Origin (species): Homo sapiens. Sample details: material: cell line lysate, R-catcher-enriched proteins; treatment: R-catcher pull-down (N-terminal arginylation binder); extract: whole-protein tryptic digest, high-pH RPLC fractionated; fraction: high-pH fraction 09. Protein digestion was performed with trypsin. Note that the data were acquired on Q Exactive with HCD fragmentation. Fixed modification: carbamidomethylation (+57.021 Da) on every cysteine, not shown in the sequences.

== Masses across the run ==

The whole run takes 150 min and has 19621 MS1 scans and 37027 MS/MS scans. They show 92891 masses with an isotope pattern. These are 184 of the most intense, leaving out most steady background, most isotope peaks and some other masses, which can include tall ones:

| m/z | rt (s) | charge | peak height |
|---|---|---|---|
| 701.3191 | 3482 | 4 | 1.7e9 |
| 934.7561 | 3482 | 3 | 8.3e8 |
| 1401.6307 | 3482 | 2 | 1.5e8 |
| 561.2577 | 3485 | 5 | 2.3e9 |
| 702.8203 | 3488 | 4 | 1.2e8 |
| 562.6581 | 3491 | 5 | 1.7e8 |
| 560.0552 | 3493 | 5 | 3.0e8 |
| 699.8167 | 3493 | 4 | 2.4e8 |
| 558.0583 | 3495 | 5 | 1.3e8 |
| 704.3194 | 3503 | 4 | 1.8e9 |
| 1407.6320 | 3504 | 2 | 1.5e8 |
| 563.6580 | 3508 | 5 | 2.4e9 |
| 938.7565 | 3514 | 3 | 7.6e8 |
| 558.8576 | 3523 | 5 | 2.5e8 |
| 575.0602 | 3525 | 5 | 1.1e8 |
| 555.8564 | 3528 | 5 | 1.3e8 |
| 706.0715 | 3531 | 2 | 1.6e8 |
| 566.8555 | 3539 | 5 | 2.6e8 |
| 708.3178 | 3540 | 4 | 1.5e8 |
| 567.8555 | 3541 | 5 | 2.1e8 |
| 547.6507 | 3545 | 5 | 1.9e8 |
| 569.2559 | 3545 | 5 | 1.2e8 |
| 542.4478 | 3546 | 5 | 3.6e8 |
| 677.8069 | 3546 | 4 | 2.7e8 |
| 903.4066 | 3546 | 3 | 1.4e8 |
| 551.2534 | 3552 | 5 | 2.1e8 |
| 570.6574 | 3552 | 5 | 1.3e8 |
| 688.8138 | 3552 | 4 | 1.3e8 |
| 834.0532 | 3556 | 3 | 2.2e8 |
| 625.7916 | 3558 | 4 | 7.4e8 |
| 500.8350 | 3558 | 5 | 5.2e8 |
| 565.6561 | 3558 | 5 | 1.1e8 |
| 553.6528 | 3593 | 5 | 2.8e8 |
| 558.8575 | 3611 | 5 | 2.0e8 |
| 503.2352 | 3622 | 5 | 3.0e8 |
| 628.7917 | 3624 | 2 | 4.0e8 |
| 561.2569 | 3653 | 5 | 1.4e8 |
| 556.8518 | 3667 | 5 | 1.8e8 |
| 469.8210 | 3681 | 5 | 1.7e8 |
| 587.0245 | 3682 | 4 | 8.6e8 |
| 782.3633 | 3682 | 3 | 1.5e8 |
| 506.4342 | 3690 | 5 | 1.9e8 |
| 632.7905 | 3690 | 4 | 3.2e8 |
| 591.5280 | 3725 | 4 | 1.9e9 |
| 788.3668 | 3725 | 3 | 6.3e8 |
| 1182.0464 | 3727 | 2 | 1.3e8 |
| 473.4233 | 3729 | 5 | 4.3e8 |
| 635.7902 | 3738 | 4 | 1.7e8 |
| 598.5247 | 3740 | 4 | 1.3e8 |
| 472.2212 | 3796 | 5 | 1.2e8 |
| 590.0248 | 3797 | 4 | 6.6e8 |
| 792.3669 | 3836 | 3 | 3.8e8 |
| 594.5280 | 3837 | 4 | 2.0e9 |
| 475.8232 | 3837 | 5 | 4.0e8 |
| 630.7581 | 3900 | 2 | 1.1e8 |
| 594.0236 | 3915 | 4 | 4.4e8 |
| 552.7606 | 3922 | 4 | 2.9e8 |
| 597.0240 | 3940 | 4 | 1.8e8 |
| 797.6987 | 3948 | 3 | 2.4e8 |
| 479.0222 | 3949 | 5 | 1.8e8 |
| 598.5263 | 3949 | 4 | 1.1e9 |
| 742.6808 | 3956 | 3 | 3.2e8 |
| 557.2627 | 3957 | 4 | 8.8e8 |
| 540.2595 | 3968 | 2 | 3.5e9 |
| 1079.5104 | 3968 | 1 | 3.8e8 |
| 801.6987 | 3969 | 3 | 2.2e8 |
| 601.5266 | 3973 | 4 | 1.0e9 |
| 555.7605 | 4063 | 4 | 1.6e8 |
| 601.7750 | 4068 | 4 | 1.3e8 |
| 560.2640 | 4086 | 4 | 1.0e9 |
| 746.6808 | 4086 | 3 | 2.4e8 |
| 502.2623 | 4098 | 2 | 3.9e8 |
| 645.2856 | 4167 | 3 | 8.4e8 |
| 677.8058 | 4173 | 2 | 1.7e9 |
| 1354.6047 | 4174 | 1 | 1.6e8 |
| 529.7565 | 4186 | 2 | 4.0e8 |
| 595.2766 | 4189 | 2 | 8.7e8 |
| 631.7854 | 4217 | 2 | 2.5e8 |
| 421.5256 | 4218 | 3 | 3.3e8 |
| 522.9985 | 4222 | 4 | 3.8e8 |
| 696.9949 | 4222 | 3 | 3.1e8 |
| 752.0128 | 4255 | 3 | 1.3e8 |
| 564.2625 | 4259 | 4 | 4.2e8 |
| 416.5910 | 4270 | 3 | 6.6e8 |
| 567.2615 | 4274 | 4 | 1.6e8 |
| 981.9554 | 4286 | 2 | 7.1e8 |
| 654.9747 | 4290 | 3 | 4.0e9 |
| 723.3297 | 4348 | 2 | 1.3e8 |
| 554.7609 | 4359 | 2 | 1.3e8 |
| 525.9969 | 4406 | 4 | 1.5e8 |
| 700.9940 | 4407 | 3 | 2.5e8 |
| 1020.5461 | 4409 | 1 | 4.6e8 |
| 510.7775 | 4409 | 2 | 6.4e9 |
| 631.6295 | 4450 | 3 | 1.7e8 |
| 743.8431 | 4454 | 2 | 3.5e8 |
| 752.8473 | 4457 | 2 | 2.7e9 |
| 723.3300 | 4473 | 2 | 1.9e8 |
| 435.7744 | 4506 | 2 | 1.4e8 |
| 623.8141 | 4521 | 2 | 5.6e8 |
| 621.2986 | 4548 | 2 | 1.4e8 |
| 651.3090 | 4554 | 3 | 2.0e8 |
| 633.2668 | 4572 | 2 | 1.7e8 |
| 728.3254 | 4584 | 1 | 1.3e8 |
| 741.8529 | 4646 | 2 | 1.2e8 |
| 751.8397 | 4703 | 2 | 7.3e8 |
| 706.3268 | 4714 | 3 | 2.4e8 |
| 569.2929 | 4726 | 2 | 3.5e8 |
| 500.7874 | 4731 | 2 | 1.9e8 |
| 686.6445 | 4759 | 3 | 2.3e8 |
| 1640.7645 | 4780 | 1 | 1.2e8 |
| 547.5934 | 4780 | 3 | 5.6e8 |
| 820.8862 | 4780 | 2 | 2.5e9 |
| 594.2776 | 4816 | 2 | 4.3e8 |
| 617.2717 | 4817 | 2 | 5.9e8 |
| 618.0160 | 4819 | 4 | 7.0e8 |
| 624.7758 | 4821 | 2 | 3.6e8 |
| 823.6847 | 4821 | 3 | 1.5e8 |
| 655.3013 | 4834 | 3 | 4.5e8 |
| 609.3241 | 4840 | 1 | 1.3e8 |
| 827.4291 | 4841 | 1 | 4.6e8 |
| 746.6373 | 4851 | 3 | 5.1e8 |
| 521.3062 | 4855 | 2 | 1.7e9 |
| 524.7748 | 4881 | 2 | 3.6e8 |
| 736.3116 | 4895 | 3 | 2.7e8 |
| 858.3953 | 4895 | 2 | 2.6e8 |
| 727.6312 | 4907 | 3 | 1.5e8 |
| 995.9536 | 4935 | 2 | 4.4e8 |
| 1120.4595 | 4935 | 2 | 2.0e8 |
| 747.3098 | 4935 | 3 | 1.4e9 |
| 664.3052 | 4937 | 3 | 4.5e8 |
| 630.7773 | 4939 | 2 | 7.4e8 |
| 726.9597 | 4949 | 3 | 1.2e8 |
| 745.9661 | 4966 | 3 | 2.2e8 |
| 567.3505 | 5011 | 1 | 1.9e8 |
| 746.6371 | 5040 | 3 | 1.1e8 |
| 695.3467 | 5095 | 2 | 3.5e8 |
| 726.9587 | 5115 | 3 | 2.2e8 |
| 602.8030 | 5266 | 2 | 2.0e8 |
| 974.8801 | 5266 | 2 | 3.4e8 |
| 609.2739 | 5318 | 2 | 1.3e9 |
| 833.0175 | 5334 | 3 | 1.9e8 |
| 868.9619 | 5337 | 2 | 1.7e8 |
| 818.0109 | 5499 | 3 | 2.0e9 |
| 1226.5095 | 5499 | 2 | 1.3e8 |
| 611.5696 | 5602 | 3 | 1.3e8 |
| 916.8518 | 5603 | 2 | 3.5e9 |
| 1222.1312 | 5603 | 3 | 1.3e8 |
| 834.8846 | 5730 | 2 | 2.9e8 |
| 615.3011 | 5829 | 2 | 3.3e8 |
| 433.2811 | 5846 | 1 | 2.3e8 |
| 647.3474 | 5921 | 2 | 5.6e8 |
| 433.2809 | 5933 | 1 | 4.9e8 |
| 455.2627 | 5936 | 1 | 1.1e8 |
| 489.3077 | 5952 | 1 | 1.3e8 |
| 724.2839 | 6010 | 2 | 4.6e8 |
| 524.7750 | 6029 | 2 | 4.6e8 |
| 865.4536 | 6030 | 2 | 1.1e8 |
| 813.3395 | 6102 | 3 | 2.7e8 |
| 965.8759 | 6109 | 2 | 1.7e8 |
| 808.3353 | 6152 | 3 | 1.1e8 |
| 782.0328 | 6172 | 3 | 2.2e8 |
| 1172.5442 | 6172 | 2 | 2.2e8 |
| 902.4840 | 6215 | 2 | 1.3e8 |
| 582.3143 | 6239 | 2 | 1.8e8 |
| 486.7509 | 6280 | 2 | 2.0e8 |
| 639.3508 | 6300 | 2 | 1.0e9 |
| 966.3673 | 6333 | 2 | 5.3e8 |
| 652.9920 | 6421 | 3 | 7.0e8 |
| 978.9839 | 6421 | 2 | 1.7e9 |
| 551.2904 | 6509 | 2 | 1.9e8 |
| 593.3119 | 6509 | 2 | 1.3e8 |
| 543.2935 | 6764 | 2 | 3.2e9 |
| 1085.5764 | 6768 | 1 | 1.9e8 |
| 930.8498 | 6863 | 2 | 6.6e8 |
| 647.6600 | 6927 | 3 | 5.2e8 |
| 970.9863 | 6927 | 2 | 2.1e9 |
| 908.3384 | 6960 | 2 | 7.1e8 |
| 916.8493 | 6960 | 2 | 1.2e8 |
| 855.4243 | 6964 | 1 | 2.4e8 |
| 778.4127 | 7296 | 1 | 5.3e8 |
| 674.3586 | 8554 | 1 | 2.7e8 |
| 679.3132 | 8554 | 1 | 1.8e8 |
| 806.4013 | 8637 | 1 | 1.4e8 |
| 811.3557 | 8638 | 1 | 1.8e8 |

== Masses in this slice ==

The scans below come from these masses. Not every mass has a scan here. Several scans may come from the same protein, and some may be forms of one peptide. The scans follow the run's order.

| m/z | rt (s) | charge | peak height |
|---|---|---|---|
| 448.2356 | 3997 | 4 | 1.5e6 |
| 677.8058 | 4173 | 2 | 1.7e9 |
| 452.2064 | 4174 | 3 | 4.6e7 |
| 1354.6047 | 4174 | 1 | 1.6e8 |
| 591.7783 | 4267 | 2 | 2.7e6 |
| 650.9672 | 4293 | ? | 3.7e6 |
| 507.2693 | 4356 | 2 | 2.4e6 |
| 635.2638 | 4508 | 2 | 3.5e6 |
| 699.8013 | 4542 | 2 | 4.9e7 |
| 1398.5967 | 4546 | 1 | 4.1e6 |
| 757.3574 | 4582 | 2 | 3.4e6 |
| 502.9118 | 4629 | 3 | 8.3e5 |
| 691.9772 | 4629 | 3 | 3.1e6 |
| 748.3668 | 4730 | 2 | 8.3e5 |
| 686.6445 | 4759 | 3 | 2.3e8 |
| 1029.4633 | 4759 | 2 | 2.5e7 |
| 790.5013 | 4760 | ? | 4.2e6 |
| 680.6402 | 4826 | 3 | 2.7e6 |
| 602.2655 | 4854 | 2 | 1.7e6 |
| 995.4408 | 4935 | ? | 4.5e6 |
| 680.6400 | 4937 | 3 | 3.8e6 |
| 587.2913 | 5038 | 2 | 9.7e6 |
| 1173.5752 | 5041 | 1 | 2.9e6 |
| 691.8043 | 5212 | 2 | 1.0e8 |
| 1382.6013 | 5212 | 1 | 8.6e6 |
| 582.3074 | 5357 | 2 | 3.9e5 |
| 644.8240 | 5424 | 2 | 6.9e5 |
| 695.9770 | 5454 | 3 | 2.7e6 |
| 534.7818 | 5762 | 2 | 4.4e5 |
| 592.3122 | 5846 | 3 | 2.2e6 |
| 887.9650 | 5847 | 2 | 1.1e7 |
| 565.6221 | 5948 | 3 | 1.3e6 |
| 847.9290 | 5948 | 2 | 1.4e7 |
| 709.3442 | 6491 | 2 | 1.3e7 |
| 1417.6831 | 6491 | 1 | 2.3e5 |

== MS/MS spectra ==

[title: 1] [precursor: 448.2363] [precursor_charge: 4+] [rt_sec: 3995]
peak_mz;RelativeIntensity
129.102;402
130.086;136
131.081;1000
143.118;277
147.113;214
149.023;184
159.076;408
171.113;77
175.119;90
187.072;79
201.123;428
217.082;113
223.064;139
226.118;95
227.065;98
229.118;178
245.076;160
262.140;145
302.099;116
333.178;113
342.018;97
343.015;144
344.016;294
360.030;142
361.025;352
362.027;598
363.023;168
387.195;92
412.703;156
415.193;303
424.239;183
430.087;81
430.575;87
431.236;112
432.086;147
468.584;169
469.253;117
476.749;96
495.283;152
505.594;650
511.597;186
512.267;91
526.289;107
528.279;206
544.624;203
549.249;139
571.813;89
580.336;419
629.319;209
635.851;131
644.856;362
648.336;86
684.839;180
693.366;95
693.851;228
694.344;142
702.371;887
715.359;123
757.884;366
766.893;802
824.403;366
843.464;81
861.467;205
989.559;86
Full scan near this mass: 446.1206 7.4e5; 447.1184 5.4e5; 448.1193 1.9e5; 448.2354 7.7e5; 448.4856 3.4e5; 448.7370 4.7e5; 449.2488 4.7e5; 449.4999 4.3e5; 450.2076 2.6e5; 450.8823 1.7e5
Fragment annotation: {"129.102": "y1-18", "130.086": "y1-17", "131.081": "a2", "143.118": "AV-28 internal", "147.113": "y1", "159.076": "b2", "171.113": "AV internal", "187.072": "EG internal", "201.123": "IS internal", "217.082": "SE internal", "227.065": "ED-18 internal", "229.118": "VE internal", "245.076": "ED internal", "262.140": "y2", "302.099": "DEG internal", "333.178": "y3", "431.236": "y8^2", "468.584": "y13^3", "495.283": "y9^2", "511.597": "y14^3", "544.624": "y15^3", "549.249": "y5", "580.336": "y11^2", "635.851": "y12-18^2", "644.856": "y12^2", "693.366": "y13-18^2", "693.851": "y13-17^2", "702.371": "y13^2", "757.884": "y14-18^2", "766.893": "y14^2", "843.464": "y8-18", "861.467": "y8", "989.559": "y9"}
Ranking: {"SAVEDEGLKGK(+14.02)ISEADK": "80%", "SAVEDEGLKGKISE(+14.02)ADK": "10%"}
The doubt is over which residue is modified.
Protein: Heat shock 70 kDa protein 1A (HSPA1A, P0DMV8)

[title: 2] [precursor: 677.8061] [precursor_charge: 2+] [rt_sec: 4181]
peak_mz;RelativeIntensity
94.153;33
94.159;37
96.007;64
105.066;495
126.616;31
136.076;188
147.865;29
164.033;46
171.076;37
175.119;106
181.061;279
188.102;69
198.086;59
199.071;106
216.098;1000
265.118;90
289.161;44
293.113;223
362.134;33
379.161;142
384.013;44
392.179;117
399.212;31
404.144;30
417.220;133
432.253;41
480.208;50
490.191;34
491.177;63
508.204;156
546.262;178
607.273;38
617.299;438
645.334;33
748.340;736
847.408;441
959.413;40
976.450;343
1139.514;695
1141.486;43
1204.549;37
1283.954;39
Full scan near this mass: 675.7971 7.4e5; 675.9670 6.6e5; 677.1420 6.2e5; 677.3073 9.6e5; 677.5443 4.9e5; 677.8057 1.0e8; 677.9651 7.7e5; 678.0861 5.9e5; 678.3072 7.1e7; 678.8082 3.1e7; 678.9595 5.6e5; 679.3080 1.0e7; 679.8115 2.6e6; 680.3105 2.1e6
Fragment annotation: {"136.076": "imm(Y)", "175.119": "y1", "188.102": "a2", "198.086": "b2-18", "199.071": "b2-17", "216.098": "b2", "265.118": "YE-28 internal", "289.161": "y2", "293.113": "YE internal", "362.134": "b3-17", "379.161": "b3", "392.179": "YEV internal", "399.212": "y3-18", "417.220": "y3", "480.208": "a4", "490.191": "b4-18", "491.177": "b4-17", "508.204": "b4", "546.262": "y4", "607.273": "b5", "617.299": "y5", "748.340": "y6", "847.408": "y7", "976.450": "y8", "1139.514": "y9"}
Ranking: {"SQYEVMAEQNR": "99%"}
Protein: Keratin, type I cytoskeletal 19 (KRT19, P08727) (or a close relative)

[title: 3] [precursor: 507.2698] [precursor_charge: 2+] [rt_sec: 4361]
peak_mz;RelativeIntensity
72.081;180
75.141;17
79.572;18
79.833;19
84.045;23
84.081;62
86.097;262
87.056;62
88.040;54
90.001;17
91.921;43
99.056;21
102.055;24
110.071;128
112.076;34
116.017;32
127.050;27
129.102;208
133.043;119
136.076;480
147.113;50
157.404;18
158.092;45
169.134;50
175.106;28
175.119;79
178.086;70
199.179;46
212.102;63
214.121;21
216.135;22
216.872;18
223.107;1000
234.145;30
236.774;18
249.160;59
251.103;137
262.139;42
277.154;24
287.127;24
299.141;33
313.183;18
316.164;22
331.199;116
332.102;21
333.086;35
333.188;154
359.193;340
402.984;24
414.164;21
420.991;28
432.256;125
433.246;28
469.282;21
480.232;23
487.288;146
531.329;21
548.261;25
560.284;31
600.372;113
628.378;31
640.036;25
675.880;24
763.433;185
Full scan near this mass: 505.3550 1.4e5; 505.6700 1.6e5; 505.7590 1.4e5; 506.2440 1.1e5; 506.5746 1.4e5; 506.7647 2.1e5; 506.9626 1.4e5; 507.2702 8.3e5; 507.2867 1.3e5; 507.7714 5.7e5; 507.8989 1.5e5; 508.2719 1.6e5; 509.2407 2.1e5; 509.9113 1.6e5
Fragment annotation: {"84.081": "imm(K-17)", "86.097": "imm(L/I)", "129.102": "y1-18", "136.076": "imm(Y)", "147.113": "y1", "216.135": "y2-18", "223.107": "a2", "234.145": "y2", "249.160": "YL-28 internal", "251.103": "b2", "277.154": "YL internal", "313.183": "y3-18", "331.199": "y3", "414.164": "b3", "433.246": "YLK(+27.99) internal", "469.282": "y4-18", "487.288": "y4", "600.372": "y5", "763.433": "y6"}
Ranking: {"SYYLK(+27.99)PSK": "70%", "SYYLKPS(+27.99)K": "15%"}
The doubt is over which residue is modified.
Protein: Protein NipSnap homolog 3A (NIPSNAP3A, Q9UFN0)

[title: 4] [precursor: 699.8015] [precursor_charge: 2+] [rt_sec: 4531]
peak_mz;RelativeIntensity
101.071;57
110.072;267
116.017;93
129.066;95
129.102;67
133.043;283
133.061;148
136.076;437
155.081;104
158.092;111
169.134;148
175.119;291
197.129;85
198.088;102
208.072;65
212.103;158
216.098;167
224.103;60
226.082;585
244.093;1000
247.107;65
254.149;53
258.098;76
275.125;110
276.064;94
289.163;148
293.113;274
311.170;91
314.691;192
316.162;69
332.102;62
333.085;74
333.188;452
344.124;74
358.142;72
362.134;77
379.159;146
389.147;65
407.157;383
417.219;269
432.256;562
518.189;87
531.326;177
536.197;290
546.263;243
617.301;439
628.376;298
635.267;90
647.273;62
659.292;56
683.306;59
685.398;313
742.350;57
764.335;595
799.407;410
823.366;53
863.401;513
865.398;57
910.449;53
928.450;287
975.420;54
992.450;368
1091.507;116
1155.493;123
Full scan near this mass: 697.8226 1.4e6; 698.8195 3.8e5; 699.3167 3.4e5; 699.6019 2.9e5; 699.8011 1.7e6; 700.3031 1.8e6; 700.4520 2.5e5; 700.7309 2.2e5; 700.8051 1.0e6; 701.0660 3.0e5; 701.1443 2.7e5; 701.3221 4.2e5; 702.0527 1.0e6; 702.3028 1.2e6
Against scan 2, the neutral mass is about 43.99 Da heavier. The peaks in common include that scan's y1, y2, y3, y4 and y5.
Fragment annotation: {"101.071": "imm(Q)", "136.076": "imm(Y)", "158.092": "y1-17", "175.119": "y1", "216.098": "a2", "226.082": "b2-18", "244.093": "b2", "289.163": "y2", "293.113": "YE internal", "379.159": "a3", "389.147": "b3-18", "407.157": "b3", "417.219": "y3", "518.189": "b4-18", "536.197": "b4", "546.263": "y4", "617.301": "y5", "635.267": "b5", "764.335": "y6", "799.407": "y7-64", "863.401": "y7", "928.450": "y8-64", "975.420": "y8-17", "992.450": "y8", "1091.507": "y9-64"}
Ranking: {"(+27.99)-SQYEVM(+15.99)AEQNR": "85%"}
Protein: Keratin, type I cytoskeletal 19 (KRT19, P08727) (or a close relative)

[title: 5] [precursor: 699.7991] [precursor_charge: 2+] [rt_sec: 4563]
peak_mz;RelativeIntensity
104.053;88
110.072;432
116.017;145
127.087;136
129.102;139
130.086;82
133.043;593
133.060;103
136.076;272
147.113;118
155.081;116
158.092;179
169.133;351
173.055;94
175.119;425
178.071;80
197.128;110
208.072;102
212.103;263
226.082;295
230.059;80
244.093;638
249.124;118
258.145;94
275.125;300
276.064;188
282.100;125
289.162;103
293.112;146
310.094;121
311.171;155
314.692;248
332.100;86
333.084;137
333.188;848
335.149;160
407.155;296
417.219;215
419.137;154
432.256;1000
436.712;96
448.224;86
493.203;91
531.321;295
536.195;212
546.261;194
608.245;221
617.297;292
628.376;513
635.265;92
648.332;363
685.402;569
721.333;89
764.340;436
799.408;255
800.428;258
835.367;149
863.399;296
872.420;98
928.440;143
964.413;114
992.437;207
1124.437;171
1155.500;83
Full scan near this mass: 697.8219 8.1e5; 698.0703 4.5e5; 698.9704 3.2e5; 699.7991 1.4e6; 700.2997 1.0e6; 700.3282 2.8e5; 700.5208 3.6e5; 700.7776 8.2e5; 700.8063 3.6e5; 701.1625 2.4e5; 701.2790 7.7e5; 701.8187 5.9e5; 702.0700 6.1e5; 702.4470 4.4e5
The same precursor as scan 4. Shared peaks include scan 4's y1, y2, y3, y4, y5, y6, y7 and y8.
Fragment annotation: {"104.053": "imm(M)", "136.076": "imm(Y)", "158.092": "y1-17", "175.119": "y1", "226.082": "b2-18", "244.093": "b2", "289.162": "y2", "407.155": "b3", "417.219": "y3", "536.195": "b4", "546.261": "y4", "617.297": "y5", "635.265": "b5", "764.340": "y6", "799.408": "y7-64", "863.399": "y7", "928.440": "y8-64", "992.437": "y8", "1155.500": "y9"}
Ranking: {"(+27.99)-SQYEVM(+15.99)AEQNR": "85%"}
Protein: Keratin, type I cytoskeletal 19 (KRT19, P08727) (or a close relative)

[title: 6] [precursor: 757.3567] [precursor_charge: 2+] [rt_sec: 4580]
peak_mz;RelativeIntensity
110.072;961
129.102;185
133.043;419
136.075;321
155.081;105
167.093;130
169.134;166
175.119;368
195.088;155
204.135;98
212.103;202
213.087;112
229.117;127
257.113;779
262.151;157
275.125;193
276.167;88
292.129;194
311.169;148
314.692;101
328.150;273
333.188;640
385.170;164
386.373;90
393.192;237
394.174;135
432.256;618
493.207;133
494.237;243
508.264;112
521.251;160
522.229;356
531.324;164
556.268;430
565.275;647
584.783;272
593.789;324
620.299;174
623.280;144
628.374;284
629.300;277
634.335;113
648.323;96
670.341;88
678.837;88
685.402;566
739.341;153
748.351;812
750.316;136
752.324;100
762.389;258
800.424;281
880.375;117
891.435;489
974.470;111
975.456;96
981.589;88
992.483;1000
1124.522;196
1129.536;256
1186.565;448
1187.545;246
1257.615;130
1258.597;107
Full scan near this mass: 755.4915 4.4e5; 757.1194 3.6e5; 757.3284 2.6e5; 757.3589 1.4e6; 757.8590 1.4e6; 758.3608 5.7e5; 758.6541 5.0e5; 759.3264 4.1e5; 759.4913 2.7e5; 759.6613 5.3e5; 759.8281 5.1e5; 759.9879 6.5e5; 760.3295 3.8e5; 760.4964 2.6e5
Fragment annotation: {"110.072": "imm(H)", "167.093": "GH-28 internal", "175.119": "y1", "195.088": "GH internal", "229.117": "a2", "257.113": "b2", "262.151": "y2", "328.150": "b3", "385.170": "b4", "393.192": "y3", "494.237": "a5", "521.251": "y4", "522.229": "b5", "556.268": "y9-18^2", "565.275": "y9^2", "584.783": "y10-18^2", "593.789": "y10^2", "620.299": "y11-18^2", "623.280": "b6", "629.300": "y11^2", "634.335": "y5", "678.837": "y12^2", "748.351": "parent-18^2", "752.324": "b7", "762.389": "y6", "880.375": "b8", "891.435": "y7", "974.470": "y8-18", "975.456": "b9-18", "992.483": "y8", "1129.536": "y9", "1186.565": "y10", "1257.615": "y11"}
Ranking: {"(+27.99)-EVAGHTEQLQMSR": "90%"}
Protein: Keratin, type I cytoskeletal 19 (KRT19, P08727) (or a close relative)

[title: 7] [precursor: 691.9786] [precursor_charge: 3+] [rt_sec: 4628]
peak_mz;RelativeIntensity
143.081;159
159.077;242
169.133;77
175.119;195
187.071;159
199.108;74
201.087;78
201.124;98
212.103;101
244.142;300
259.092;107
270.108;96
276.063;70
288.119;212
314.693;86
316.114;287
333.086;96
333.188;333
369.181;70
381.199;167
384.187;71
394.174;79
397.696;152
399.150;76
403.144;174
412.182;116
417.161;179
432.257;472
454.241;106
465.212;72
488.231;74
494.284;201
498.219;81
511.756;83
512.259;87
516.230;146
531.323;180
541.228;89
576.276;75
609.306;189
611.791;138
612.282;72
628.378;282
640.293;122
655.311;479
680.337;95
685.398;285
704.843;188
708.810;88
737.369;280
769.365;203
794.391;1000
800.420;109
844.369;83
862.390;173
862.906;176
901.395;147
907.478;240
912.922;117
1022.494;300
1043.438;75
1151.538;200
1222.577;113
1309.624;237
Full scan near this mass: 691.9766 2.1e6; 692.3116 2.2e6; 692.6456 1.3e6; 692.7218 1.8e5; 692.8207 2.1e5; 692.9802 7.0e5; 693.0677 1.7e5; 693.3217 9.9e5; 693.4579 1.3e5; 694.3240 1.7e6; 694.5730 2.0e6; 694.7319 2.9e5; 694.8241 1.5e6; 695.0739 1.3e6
Fragment annotation: {"143.081": "b2", "175.119": "y1", "394.174": "y6^2", "412.182": "b5-18", "541.228": "b6-18", "640.293": "b7-18", "708.810": "y13^2", "844.369": "y7", "901.395": "y8"}
Ranking: {"AATGEEVSAEDLGGADLH(+15.99)CR": "35%"}
Protein: Methylcrotonoyl-CoA carboxylase beta chain, mitochondrial (MCCC2, Q9HCC0), if the peptide is right

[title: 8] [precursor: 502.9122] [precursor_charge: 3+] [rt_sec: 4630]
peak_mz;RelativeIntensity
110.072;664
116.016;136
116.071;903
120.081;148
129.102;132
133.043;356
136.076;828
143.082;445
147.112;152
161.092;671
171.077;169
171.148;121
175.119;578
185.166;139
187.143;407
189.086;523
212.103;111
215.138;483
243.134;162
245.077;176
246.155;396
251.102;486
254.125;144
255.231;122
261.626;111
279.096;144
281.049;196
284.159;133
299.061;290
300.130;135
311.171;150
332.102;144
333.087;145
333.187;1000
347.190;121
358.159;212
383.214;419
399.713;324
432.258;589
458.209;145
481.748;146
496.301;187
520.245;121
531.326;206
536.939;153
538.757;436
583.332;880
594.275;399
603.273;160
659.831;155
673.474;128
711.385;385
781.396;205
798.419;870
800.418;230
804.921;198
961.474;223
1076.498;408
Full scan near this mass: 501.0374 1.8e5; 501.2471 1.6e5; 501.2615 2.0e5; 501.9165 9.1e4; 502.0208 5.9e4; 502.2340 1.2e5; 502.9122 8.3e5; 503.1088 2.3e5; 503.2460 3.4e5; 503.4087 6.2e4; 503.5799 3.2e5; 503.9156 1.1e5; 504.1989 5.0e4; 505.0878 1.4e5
Fragment annotation: {"110.072": "imm(H)", "136.076": "imm(Y)", "161.092": "a2", "171.077": "b2-18", "175.119": "y1", "187.143": "TL-28 internal", "189.086": "b2", "215.138": "TL internal", "243.134": "LE internal", "245.077": "ED internal", "246.155": "y2", "251.102": "YS internal", "279.096": "DY internal", "284.159": "b3-18", "347.190": "y6-18^2", "358.159": "LED internal", "383.214": "y3", "399.713": "y7^2", "496.301": "y4", "538.757": "y9^2", "583.332": "y5", "594.275": "y10-18^2", "603.273": "y10^2", "659.831": "y11^2", "711.385": "y6", "781.396": "y7-17", "798.419": "y7", "961.474": "y8", "1076.498": "y9"}
Ranking: {"STLEDYSQSLHAR": "99%"}
Protein: Oxidative stress-responsive serine-rich protein 1 (OSER1, Q9NX31)

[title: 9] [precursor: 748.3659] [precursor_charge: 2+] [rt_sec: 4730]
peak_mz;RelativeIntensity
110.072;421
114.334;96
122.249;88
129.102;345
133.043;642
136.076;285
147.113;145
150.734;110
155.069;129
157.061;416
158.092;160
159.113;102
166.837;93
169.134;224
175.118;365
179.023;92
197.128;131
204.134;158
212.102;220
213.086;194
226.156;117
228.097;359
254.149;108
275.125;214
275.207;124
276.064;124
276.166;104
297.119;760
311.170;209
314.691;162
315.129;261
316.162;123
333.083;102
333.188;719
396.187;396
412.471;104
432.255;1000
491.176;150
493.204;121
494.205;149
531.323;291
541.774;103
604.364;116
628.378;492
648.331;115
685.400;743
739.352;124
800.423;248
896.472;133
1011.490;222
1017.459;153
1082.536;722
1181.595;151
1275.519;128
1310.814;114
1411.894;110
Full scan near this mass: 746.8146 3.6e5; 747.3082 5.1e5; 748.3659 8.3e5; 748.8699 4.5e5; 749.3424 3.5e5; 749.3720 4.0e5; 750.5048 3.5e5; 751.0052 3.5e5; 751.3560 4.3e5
Fragment annotation: {"129.102": "y1-18", "136.076": "imm(Y)", "147.113": "y1", "157.061": "b1", "228.097": "b2", "275.207": "y2", "297.119": "b3-18", "315.129": "b3", "396.187": "b4-18", "541.774": "y9^2", "604.364": "y5", "739.352": "parent-18^2", "896.472": "y7", "1011.490": "y8", "1082.536": "y9", "1181.595": "y10"}
Ranking: {"(+27.99)-QASVADYEETVKK": "90%"}
Protein: Alpha-aminoadipic semialdehyde dehydrogenase (ALDH7A1, P49419)

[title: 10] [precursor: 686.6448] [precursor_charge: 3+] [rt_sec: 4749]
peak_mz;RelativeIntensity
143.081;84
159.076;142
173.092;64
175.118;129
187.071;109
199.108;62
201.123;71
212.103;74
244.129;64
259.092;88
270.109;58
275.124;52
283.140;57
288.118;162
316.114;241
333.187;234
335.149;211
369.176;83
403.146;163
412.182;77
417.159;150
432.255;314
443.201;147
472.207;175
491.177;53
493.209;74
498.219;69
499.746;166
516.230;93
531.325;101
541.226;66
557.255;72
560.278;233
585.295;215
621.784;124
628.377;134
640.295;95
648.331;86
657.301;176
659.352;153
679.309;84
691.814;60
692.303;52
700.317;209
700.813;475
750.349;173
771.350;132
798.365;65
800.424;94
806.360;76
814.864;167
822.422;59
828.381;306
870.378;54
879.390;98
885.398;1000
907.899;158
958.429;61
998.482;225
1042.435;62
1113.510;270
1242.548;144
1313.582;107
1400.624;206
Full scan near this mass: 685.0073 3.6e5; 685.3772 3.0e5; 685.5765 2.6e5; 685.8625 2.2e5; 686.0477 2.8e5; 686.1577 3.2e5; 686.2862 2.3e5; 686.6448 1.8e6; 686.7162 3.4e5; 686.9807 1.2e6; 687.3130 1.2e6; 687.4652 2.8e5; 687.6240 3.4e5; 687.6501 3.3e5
Fragment annotation: {"143.081": "b2", "159.076": "TG internal", "173.092": "AT internal", "175.118": "y1", "187.071": "GE internal", "244.129": "b3", "259.092": "EE internal", "270.109": "TGE-18 internal", "283.140": "b4-18", "288.118": "TGE internal", "316.114": "GEE internal", "335.149": "y2", "403.146": "SAED internal", "412.182": "b5-18", "417.159": "TGEE internal", "443.201": "y8^2", "472.207": "y3", "499.746": "y9^2", "541.226": "b6-18", "557.255": "y10^2", "585.295": "y4", "621.784": "y11^2", "640.295": "b7-18", "657.301": "y12^2", "691.814": "y13-18^2", "692.303": "y13-17^2", "700.317": "y5", "700.813": "y13^2", "750.349": "y14^2", "771.350": "y6", "798.365": "b9-18", "806.360": "y15-17^2", "814.864": "y15^2", "828.381": "y7", "870.378": "y16-18^2", "879.390": "y16^2", "885.398": "y8", "907.899": "y17^2", "958.429": "y18^2", "998.482": "y9", "1042.435": "b11-18", "1113.510": "y10", "1242.548": "y11", "1313.582": "y12", "1400.624": "y13"}
Ranking: {"AATGEEVSAEDLGGADLHCR": "99%"}
Protein: Methylcrotonoyl-CoA carboxylase beta chain, mitochondrial (MCCC2, Q9HCC0)

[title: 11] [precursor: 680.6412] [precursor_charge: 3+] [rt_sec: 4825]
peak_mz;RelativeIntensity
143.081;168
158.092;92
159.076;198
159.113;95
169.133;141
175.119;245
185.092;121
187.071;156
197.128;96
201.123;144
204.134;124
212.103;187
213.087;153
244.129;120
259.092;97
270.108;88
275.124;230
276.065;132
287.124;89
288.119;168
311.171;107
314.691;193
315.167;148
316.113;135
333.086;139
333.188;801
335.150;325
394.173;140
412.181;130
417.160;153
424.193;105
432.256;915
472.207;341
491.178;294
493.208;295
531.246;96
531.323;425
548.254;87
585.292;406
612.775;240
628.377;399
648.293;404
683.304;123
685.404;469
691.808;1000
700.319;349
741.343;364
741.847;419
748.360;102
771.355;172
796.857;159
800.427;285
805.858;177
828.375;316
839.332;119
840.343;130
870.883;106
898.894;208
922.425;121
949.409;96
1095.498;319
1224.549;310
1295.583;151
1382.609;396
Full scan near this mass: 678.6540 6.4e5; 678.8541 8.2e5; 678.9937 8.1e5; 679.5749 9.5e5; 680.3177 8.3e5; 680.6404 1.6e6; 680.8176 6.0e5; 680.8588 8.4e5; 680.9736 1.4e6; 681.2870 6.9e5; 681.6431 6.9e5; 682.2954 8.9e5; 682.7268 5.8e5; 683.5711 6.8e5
Relative to scan 10, the neutral mass is about 18.01 Da lighter. Shared peaks include that scan's b3, y1, y2, y3, y4, y5, y6 and y7. Shifted by that mass, divided by the ion's charge: scan 10's y10 to 1095.498, y10^2 to 548.254, y11 to 1224.549, y11^2 to 612.775, y12 to 1295.583.
Fragment annotation: {"143.081": "b2", "158.092": "y1-17", "159.076": "TG internal", "175.119": "y1", "187.071": "GE internal", "244.129": "b3", "259.092": "EE internal", "270.108": "TGE-18 internal", "288.119": "TGE internal", "316.113": "GEE internal", "335.150": "y2", "412.181": "b5-18", "417.160": "TGEE internal", "472.207": "y3", "548.254": "y10^2", "585.292": "y4", "612.775": "y11^2", "648.293": "y12^2", "691.808": "y13^2", "700.319": "y5", "741.343": "y14^2", "741.847": "y14^2 isotope", "771.355": "y6", "796.857": "y15-18^2", "805.858": "y15^2", "828.375": "y7", "898.894": "y17^2", "1095.498": "y10", "1224.549": "y11", "1295.583": "y12", "1382.609": "y13"}
Ranking: {"AATGEEVSAED(-18.01)LGGADLHCR": "85%"}
Protein: Methylcrotonoyl-CoA carboxylase beta chain, mitochondrial (MCCC2, Q9HCC0)

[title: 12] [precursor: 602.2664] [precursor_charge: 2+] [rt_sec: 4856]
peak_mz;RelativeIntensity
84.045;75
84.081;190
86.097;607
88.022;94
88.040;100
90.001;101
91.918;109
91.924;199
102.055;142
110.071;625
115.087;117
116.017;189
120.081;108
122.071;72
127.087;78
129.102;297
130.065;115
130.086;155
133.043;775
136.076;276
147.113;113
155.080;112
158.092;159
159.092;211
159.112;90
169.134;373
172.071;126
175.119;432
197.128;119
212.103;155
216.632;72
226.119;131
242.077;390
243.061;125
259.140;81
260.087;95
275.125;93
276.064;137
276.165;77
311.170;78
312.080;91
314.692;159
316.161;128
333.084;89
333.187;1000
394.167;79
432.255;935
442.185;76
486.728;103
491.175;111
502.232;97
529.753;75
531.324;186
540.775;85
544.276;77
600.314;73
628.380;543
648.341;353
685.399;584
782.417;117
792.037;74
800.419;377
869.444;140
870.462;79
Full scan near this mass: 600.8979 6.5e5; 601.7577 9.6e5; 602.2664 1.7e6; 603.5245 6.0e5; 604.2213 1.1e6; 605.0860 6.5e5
Fragment annotation: none made
Ranking: not identified

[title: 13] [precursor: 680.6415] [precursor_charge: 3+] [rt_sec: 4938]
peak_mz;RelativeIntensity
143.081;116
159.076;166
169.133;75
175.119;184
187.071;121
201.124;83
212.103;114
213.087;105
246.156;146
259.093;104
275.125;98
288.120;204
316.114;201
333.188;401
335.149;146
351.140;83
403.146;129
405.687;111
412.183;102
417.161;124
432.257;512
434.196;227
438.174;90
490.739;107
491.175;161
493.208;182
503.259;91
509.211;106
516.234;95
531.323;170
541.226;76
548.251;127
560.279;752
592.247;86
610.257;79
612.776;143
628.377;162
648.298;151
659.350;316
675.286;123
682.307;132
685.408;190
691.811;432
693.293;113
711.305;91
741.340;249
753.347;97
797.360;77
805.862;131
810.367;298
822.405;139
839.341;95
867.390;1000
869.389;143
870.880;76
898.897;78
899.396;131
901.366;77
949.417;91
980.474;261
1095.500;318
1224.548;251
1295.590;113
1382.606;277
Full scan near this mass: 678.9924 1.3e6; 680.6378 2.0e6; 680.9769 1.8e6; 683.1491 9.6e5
The same precursor as scan 11, but 2 min later. A modification may sit on another residue here, which would move the fragments between the two sites. Shared peaks include scan 11's y11^2, y12, y12^2, y13, y13^2, y14^2, y15^2 and y17^2.
Fragment annotation: {"143.081": "b2", "159.076": "TG internal", "175.119": "y1", "187.071": "GE internal", "259.093": "EE internal", "288.120": "TGE internal", "316.114": "GEE internal", "335.149": "y2", "403.146": "SAED internal", "405.687": "y7^2", "412.183": "b5-18", "417.161": "TGEE internal", "434.196": "y8^2", "490.739": "y9^2", "541.226": "b6-18", "548.251": "y10^2", "612.776": "y11^2", "648.298": "y12^2", "682.307": "y5", "691.811": "y13^2", "741.340": "y14^2", "753.347": "y6", "797.360": "y15-17^2", "805.862": "y15^2", "810.367": "y7", "867.390": "y8", "898.897": "y17^2", "899.396": "y17^2 isotope", "949.417": "y18^2", "980.474": "y9", "1095.500": "y10", "1224.548": "y11", "1295.590": "y12", "1382.606": "y13"}
Ranking: {"AATGEEVSAEDLGGAD(-18.01)LHCR": "85%"}
Protein: Methylcrotonoyl-CoA carboxylase beta chain, mitochondrial (MCCC2, Q9HCC0)

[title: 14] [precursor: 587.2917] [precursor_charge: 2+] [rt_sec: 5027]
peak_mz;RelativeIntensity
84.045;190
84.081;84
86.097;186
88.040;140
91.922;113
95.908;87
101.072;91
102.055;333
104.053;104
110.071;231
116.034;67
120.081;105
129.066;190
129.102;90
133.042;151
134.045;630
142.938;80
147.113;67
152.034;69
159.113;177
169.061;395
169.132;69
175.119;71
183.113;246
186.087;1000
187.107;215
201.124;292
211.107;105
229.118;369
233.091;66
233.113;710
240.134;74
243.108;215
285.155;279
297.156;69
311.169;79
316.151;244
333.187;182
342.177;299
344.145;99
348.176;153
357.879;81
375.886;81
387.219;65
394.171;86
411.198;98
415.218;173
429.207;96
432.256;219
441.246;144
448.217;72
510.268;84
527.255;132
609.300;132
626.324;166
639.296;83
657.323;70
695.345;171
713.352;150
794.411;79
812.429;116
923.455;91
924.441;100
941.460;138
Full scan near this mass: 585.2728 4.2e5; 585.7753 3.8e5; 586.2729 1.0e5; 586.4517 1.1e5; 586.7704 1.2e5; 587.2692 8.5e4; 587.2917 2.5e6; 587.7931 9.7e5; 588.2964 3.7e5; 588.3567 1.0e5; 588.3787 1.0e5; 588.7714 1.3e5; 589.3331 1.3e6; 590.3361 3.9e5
Fragment annotation: {"84.045": "imm(E-18)", "88.040": "imm(D)", "101.072": "imm(Q)", "102.055": "imm(E)", "116.034": "y1-18", "134.045": "y1", "159.113": "VS-28 internal", "169.061": "b2-17", "186.087": "b2", "187.107": "VS internal", "201.124": "VE-28 internal", "211.107": "VE-18 internal", "229.118": "VE internal", "233.113": "y2", "243.108": "GGQ internal", "285.155": "b3", "316.151": "SVE internal", "342.177": "b4", "344.145": "y3-18", "415.218": "VSVE internal", "527.255": "b6", "609.300": "b7-17", "626.324": "b7", "695.345": "b8-18", "713.352": "b8", "794.411": "b9-18", "812.429": "b9", "923.455": "b10-18", "924.441": "b10-17", "941.460": "b10"}
Ranking: {"GQVGGQVSVEVD": "99%"}
Protein: Keratin, type I cytoskeletal 19 (KRT19, P08727) (or a close relative)

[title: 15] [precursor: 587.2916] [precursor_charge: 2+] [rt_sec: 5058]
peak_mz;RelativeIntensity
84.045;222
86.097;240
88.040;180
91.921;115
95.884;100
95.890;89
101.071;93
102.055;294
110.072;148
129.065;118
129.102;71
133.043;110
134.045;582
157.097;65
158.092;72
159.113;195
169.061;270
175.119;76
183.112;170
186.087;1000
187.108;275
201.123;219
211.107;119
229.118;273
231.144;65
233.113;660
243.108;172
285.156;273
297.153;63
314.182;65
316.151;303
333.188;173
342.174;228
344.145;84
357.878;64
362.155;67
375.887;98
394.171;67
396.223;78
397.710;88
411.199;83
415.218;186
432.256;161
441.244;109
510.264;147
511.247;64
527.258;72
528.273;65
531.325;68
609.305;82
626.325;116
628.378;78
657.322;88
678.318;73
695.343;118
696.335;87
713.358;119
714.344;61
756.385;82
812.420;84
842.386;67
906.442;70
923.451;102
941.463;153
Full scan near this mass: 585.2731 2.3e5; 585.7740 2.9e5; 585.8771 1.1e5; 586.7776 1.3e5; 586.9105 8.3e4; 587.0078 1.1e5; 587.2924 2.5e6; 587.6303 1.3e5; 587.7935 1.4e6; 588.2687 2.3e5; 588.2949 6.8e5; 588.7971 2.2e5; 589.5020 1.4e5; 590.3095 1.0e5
Same precursor as scan 14. Recurring here: that scan's b4, b6, b7, b8, b9, b10, y1 and y2.
Fragment annotation: {"84.045": "imm(E-18)", "88.040": "imm(D)", "101.071": "imm(Q)", "102.055": "imm(E)", "129.102": "VG-28 internal", "134.045": "y1", "157.097": "VG internal", "158.092": "a2", "159.113": "VS-28 internal", "169.061": "b2-17", "186.087": "b2", "187.108": "VS internal", "201.123": "VE-28 internal", "211.107": "VE-18 internal", "229.118": "VE internal", "233.113": "y2", "243.108": "GGQ internal", "285.156": "b3", "314.182": "a4", "316.151": "SVE internal", "342.174": "b4", "344.145": "y3-18", "362.155": "y3", "415.218": "VSVE internal", "527.258": "b6", "609.305": "b7-17", "626.325": "b7", "695.343": "b8-18", "696.335": "b8-17", "713.358": "b8", "812.420": "b9", "923.451": "b10-18", "941.463": "b10"}
Ranking: {"GQVGGQVSVEVD": "99%"}
Protein: Keratin, type I cytoskeletal 19 (KRT19, P08727) (or a close relative)

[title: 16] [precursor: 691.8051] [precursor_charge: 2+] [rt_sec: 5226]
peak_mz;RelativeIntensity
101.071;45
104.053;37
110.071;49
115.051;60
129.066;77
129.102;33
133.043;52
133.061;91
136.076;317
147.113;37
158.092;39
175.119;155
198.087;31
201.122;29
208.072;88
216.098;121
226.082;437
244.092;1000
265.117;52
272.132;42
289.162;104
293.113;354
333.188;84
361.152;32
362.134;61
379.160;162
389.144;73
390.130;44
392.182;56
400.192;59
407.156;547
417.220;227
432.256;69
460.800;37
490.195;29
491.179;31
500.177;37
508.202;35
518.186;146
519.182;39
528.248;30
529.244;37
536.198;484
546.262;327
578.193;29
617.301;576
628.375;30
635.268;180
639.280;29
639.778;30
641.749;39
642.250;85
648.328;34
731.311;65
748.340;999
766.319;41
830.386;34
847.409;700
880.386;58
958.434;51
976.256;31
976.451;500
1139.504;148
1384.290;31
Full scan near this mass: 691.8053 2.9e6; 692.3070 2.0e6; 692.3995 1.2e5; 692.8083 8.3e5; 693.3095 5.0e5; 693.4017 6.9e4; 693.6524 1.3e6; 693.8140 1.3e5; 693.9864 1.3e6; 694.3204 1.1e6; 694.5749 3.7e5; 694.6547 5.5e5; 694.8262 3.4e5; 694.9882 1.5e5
Compared with scan 5, the neutral mass is about 15.99 Da lighter. Shared peaks include scan 5's b3, b4, b5, y1, y2, y3, y4 and y5. Moved by the same mass: scan 5's y6 to 748.340, y7 to 847.409, y8 to 976.451, y9 to 1139.504.
Fragment annotation: {"101.071": "imm(Q)", "104.053": "imm(M)", "136.076": "imm(Y)", "158.092": "y1-17", "175.119": "y1", "216.098": "a2", "226.082": "b2-18", "244.092": "b2", "265.117": "YE-28 internal", "272.132": "y2-17", "289.162": "y2", "293.113": "YE internal", "379.160": "a3", "389.144": "b3-18", "390.130": "b3-17", "392.182": "YEV internal", "400.192": "y3-17", "407.156": "b3", "417.220": "y3", "508.202": "a4", "518.186": "b4-18", "528.248": "y4-18", "536.198": "b4", "546.262": "y4", "617.301": "y5", "635.268": "b5", "731.311": "y6-17", "748.340": "y6", "830.386": "y7-17", "847.409": "y7", "958.434": "y8-18", "976.451": "y8", "1139.504": "y9"}
Ranking: {"(+27.99)-SQYEVMAEQNR": "90%"}
Protein: Keratin, type I cytoskeletal 19 (KRT19, P08727) (or a close relative)

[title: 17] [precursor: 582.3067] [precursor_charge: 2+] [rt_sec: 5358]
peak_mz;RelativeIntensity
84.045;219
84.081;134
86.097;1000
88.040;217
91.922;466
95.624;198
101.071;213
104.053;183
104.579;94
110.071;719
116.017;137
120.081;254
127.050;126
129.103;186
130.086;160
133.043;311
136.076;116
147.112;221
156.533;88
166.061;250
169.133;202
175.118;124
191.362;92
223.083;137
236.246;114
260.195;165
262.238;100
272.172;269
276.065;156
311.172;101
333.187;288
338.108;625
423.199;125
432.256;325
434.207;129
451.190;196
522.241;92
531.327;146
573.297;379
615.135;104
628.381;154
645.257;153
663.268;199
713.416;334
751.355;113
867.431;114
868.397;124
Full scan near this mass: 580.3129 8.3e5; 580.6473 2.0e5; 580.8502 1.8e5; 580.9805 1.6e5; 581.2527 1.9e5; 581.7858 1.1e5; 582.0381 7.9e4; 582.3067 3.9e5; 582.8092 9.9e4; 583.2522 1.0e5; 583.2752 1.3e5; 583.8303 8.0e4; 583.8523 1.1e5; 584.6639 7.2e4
Fragment annotation: {"84.045": "imm(Q-17)", "84.081": "imm(K-17)", "86.097": "imm(L/I)", "88.040": "imm(D)", "101.071": "imm(Q)", "110.071": "imm(H)", "129.103": "y1-18", "130.086": "y1-17", "147.112": "y1", "166.061": "b1", "223.083": "b2", "260.195": "y2", "338.108": "b3", "423.199": "a4", "451.190": "b4", "573.297": "parent-18^2", "645.257": "b6-18", "663.268": "b6", "713.416": "y6"}
Ranking: {"(+27.99)-HGDLPDIQIK": "90%"}
Protein: DNA-dependent protein kinase catalytic subunit (PRKDC, P78527)

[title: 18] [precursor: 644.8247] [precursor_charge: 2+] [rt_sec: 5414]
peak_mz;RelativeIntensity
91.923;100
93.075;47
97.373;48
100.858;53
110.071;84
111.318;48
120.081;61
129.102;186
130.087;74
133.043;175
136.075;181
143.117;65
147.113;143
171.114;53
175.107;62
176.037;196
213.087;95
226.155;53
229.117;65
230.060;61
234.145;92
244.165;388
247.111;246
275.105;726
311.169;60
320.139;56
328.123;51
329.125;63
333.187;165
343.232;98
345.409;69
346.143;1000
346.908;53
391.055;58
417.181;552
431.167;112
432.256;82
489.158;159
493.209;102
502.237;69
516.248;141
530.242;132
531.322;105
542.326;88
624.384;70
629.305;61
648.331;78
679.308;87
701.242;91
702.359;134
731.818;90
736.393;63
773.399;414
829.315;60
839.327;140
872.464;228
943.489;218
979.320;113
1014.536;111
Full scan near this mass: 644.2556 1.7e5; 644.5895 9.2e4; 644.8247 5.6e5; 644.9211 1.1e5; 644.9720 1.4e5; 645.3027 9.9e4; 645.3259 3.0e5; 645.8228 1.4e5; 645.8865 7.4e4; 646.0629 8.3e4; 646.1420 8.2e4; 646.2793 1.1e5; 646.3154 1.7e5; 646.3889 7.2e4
Fragment annotation: {"129.102": "y1-18", "130.087": "y1-17", "133.043": "imm(C(cam))", "143.117": "VA-28 internal", "147.113": "y1", "171.114": "VA internal", "176.037": "b1", "226.155": "y2-18", "244.165": "y2", "247.111": "a2", "275.105": "b2", "343.232": "y3", "346.143": "b3", "417.181": "b4", "431.167": "ACAQ internal", "516.248": "b5", "542.326": "y5", "702.359": "y6", "773.399": "y7", "872.464": "y8", "1014.536": "y10"}
Ranking: {"(+27.99)-M(+15.99)VAAVACAQVPK": "90%"}
Protein: Methylcrotonoyl-CoA carboxylase beta chain, mitochondrial (MCCC2, Q9HCC0)

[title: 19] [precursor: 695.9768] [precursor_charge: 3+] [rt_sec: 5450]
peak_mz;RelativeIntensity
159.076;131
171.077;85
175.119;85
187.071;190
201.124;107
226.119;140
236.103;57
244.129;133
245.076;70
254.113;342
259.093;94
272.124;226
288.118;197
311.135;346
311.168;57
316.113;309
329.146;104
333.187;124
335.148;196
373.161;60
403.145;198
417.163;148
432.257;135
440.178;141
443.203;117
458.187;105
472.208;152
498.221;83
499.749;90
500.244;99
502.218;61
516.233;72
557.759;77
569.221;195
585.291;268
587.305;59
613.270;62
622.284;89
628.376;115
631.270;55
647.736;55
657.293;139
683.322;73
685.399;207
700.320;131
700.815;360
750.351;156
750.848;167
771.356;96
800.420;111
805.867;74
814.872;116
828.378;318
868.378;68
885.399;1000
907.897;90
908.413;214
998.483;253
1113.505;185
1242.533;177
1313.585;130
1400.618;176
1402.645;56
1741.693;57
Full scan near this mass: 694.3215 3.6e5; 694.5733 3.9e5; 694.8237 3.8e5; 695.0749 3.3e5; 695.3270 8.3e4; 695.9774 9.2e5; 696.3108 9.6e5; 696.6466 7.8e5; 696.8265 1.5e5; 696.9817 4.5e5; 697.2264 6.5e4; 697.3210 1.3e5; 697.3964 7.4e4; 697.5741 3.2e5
Against scan 10, this peptide measures about 28.00 Da heavier. The peaks in common include that scan's y11, y12, y12^2, y13, y13^2, y14^2, y15^2 and y17^2. Shifted by that mass: that scan's b2 to 171.077, b3 to 272.124.
Fragment annotation: {"159.076": "TG internal", "171.077": "b2", "175.119": "y1", "187.071": "GE internal", "244.129": "a3", "245.076": "ED internal", "254.113": "b3-18", "259.093": "EE internal", "272.124": "b3", "288.118": "TGE internal", "311.135": "b4-18", "316.113": "GEE internal", "329.146": "b4", "335.148": "y2", "403.145": "SAED internal", "417.163": "TGEE internal", "440.178": "b5-18", "443.203": "y8^2", "458.187": "b5", "472.208": "y3", "499.749": "y9^2", "569.221": "b6-18", "585.291": "y4", "613.270": "y11-17^2", "657.293": "y12^2", "700.320": "y5", "700.815": "y13^2", "750.351": "y14^2", "750.848": "y14^2 isotope", "771.356": "y6", "805.867": "y15-18^2", "814.872": "y15^2", "828.378": "y7", "868.378": "y8-17", "885.399": "y8", "907.897": "y17^2", "998.483": "y9", "1113.505": "y10", "1242.533": "y11", "1313.585": "y12", "1400.618": "y13"}
Ranking: {"(+27.99)-AATGEEVSAEDLGGADLHCR": "80%"}
Protein: Methylcrotonoyl-CoA carboxylase beta chain, mitochondrial (MCCC2, Q9HCC0), if the peptide is right

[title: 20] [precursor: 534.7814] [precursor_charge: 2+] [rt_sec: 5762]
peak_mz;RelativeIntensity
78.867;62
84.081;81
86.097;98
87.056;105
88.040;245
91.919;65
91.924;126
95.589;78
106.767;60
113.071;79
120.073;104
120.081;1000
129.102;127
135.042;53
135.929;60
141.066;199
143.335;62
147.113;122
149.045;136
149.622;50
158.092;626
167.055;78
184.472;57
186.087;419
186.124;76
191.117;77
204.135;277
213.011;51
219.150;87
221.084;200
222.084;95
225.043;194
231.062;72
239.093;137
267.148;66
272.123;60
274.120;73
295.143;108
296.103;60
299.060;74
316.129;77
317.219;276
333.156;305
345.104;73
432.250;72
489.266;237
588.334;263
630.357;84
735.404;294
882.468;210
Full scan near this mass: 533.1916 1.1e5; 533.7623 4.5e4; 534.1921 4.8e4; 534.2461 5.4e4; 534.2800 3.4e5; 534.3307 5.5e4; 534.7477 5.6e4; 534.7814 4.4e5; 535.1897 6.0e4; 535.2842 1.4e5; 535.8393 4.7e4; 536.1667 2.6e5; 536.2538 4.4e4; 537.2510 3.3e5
Fragment annotation: {"84.081": "imm(K-17)", "86.097": "imm(L/I)", "87.056": "a1", "88.040": "imm(D)", "120.081": "imm(F)", "129.102": "y1-18", "147.113": "y1", "158.092": "a2", "186.087": "b2", "186.124": "y2-18", "204.135": "y2", "267.148": "FF-28 internal", "272.123": "VGD internal", "295.143": "FF internal", "316.129": "b3-17", "317.219": "y3", "333.156": "b3", "432.250": "y4", "489.266": "y5", "588.334": "y6", "735.404": "y7", "882.468": "y8"}
Ranking: {"NAFFVGDLGK via the M+1 peak": "99%"}
Protein: Antizyme inhibitor 1 (AZIN1, O14977)

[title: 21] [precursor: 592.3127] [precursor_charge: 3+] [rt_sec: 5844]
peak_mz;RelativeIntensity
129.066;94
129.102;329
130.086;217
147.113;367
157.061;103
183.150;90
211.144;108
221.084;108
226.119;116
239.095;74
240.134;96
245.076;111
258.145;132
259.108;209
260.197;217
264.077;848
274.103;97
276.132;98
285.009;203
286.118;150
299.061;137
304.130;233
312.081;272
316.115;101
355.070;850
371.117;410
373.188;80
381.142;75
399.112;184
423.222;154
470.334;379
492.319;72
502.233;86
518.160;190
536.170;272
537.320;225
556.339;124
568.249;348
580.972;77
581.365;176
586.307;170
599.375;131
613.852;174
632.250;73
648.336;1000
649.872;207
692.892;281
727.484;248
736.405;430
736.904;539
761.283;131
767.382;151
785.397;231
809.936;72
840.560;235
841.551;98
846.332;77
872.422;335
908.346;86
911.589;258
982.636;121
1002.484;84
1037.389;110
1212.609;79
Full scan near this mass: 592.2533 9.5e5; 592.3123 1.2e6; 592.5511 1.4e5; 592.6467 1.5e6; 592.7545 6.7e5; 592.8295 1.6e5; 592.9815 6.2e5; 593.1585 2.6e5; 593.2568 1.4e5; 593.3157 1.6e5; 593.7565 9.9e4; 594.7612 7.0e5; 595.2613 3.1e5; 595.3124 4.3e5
Fragment annotation: {"129.066": "a1", "129.102": "y1-18", "130.086": "y1-17", "147.113": "y1", "157.061": "b1", "260.197": "y2", "274.103": "SAD internal", "276.132": "a2", "286.118": "b2-18", "304.130": "b2", "316.115": "ADE internal", "470.334": "y4", "556.339": "y10^2", "581.365": "y5-18", "586.307": "parent-18^3", "599.375": "y5", "613.852": "y11^2", "692.892": "y13^2", "727.484": "y6", "736.405": "y14^2", "736.904": "y14^2 isotope", "809.936": "y15^2", "840.560": "y7", "846.332": "b8-18", "911.589": "y8", "982.636": "y9"}
Ranking: {"(+27.99)-QFSSADEAALKEPIIK": "85%"}
Protein: Methylcrotonoyl-CoA carboxylase beta chain, mitochondrial (MCCC2, Q9HCC0)

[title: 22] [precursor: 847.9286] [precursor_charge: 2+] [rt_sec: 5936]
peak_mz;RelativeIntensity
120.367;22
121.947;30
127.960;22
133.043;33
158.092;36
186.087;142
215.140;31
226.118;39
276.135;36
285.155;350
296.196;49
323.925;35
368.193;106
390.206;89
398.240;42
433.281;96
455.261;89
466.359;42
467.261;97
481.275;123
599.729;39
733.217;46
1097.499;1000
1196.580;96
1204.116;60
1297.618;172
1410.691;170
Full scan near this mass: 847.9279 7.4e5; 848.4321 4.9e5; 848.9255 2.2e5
Fragment annotation: {"158.092": "a2", "186.087": "b2", "215.140": "IT internal", "285.155": "b3", "390.206": "y3", "398.240": "b4", "481.275": "b5-18", "1097.499": "y9", "1196.580": "y10", "1297.618": "y11", "1410.691": "y12"}
Ranking: {"NAVITVPAYFNDSQR": "90%"}
Protein: Heat shock 70 kDa protein 1A (HSPA1A, P0DMV8) (or a close relative)

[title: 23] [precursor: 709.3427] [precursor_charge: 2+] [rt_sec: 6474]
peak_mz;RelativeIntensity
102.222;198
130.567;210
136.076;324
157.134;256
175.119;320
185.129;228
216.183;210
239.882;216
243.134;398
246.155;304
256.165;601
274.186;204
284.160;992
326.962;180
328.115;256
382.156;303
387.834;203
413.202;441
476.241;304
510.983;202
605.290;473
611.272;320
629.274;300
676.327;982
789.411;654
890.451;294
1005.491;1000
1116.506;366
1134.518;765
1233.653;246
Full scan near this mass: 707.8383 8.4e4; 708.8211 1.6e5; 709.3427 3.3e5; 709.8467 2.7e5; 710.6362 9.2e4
Fragment annotation: {"157.134": "AL-28 internal", "175.119": "y1", "185.129": "AL internal", "243.134": "LE internal", "246.155": "y2", "256.165": "a3", "284.160": "b3", "413.202": "b4", "476.241": "y4", "605.290": "y5", "611.272": "b6-18", "629.274": "b6", "676.327": "y6", "789.411": "y7", "890.451": "y8", "1005.491": "y9", "1116.506": "y10-18", "1134.518": "y10"}
Ranking: {"(+27.99)-AALEDTLAETEAR": "90%"}
Protein: Keratin, type I cytoskeletal 19 (KRT19, P08727) (or a close relative)

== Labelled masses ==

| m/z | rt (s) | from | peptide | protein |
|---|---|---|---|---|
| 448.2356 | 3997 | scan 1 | SAVEDEGLKGK(+14.02)ISEADK (site uncertain) | HSPA1A |
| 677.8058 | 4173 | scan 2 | SQYEVMAEQNR | KRT19 (or a close relative) |
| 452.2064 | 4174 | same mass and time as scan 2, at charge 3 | SQYEVMAEQNR | KRT19 (or a close relative) |
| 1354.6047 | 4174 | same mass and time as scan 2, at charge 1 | SQYEVMAEQNR | KRT19 (or a close relative) |
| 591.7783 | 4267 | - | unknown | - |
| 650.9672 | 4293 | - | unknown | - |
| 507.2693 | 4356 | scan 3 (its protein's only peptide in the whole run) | SYYLK(+27.99)PSK (site uncertain) | NIPSNAP3A (rests on one peptide) |
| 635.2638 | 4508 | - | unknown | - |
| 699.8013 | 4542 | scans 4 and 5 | (+27.99)-SQYEVM(+15.99)AEQNR | KRT19 (or a close relative) |
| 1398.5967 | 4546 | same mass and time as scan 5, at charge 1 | (+27.99)-SQYEVM(+15.99)AEQNR | KRT19 (or a close relative) |
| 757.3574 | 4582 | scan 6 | (+27.99)-EVAGHTEQLQMSR | KRT19 (or a close relative) |
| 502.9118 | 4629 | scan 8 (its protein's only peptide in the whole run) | STLEDYSQSLHAR | OSER1 (rests on one peptide) |
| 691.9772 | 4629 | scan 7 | AATGEEVSAEDLGGADLH(+15.99)CR (only a guess) | MCCC2, if the peptide is right |
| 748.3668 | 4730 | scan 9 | (+27.99)-QASVADYEETVKK | ALDH7A1 |
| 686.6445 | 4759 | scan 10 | AATGEEVSAEDLGGADLHCR | MCCC2 |
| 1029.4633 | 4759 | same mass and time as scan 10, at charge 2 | AATGEEVSAEDLGGADLHCR | MCCC2 |
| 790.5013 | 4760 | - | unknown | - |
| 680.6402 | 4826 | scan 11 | AATGEEVSAED(-18.01)LGGADLHCR | MCCC2 |
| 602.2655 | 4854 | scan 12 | unknown | - |
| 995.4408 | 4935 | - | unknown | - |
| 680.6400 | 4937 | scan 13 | AATGEEVSAEDLGGAD(-18.01)LHCR | MCCC2 |
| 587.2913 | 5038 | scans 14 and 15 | GQVGGQVSVEVD | KRT19 (or a close relative) |
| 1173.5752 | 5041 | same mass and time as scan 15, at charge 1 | GQVGGQVSVEVD | KRT19 (or a close relative) |
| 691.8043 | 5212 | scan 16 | (+27.99)-SQYEVMAEQNR | KRT19 (or a close relative) |
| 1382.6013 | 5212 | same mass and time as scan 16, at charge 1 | (+27.99)-SQYEVMAEQNR | KRT19 (or a close relative) |
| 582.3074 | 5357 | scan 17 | (+27.99)-HGDLPDIQIK | PRKDC |
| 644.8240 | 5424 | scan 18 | (+27.99)-M(+15.99)VAAVACAQVPK | MCCC2 |
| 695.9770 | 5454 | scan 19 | (+27.99)-AATGEEVSAEDLGGADLHCR (uncertain) | MCCC2, if the peptide is right |
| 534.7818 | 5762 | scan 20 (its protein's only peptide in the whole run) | NAFFVGDLGK via the M+1 peak | AZIN1 (rests on one peptide) |
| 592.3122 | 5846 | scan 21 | (+27.99)-QFSSADEAALKEPIIK | MCCC2 |
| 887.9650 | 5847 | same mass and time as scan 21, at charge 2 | (+27.99)-QFSSADEAALKEPIIK | MCCC2 |
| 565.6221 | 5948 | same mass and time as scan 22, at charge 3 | NAVITVPAYFNDSQR | HSPA1A (or a close relative) |
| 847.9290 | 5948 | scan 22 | NAVITVPAYFNDSQR | HSPA1A (or a close relative) |
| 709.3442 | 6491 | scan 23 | (+27.99)-AALEDTLAETEAR | KRT19 (or a close relative) |
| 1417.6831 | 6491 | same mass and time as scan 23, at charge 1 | (+27.99)-AALEDTLAETEAR | KRT19 (or a close relative) |

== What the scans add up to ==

- Scans 1 and 22: 2 peptides of Heat shock 70 kDa protein 1A (HSPA1A, P0DMV8). These scans cover residues 141-155 and 551-567 of its 641 residues. 1 of the peptides could also come from a close relative.
- Scans 2, 4, 5, 6, 14, 15, 16 and 23: 4 peptides of Keratin, type I cytoskeletal 19 (KRT19, P08727). These scans cover residues 227-238, 254-264, 281-293 and 318-330 of its 400 residues.
- Scans 10, 11, 13, 18 and 21: 3 peptides of Methylcrotonoyl-CoA carboxylase beta chain, mitochondrial (MCCC2, Q9HCC0). These scans cover residues 249-268, 425-436 and 496-511 of its 563 residues. Scans 7 and 19 may belong here too.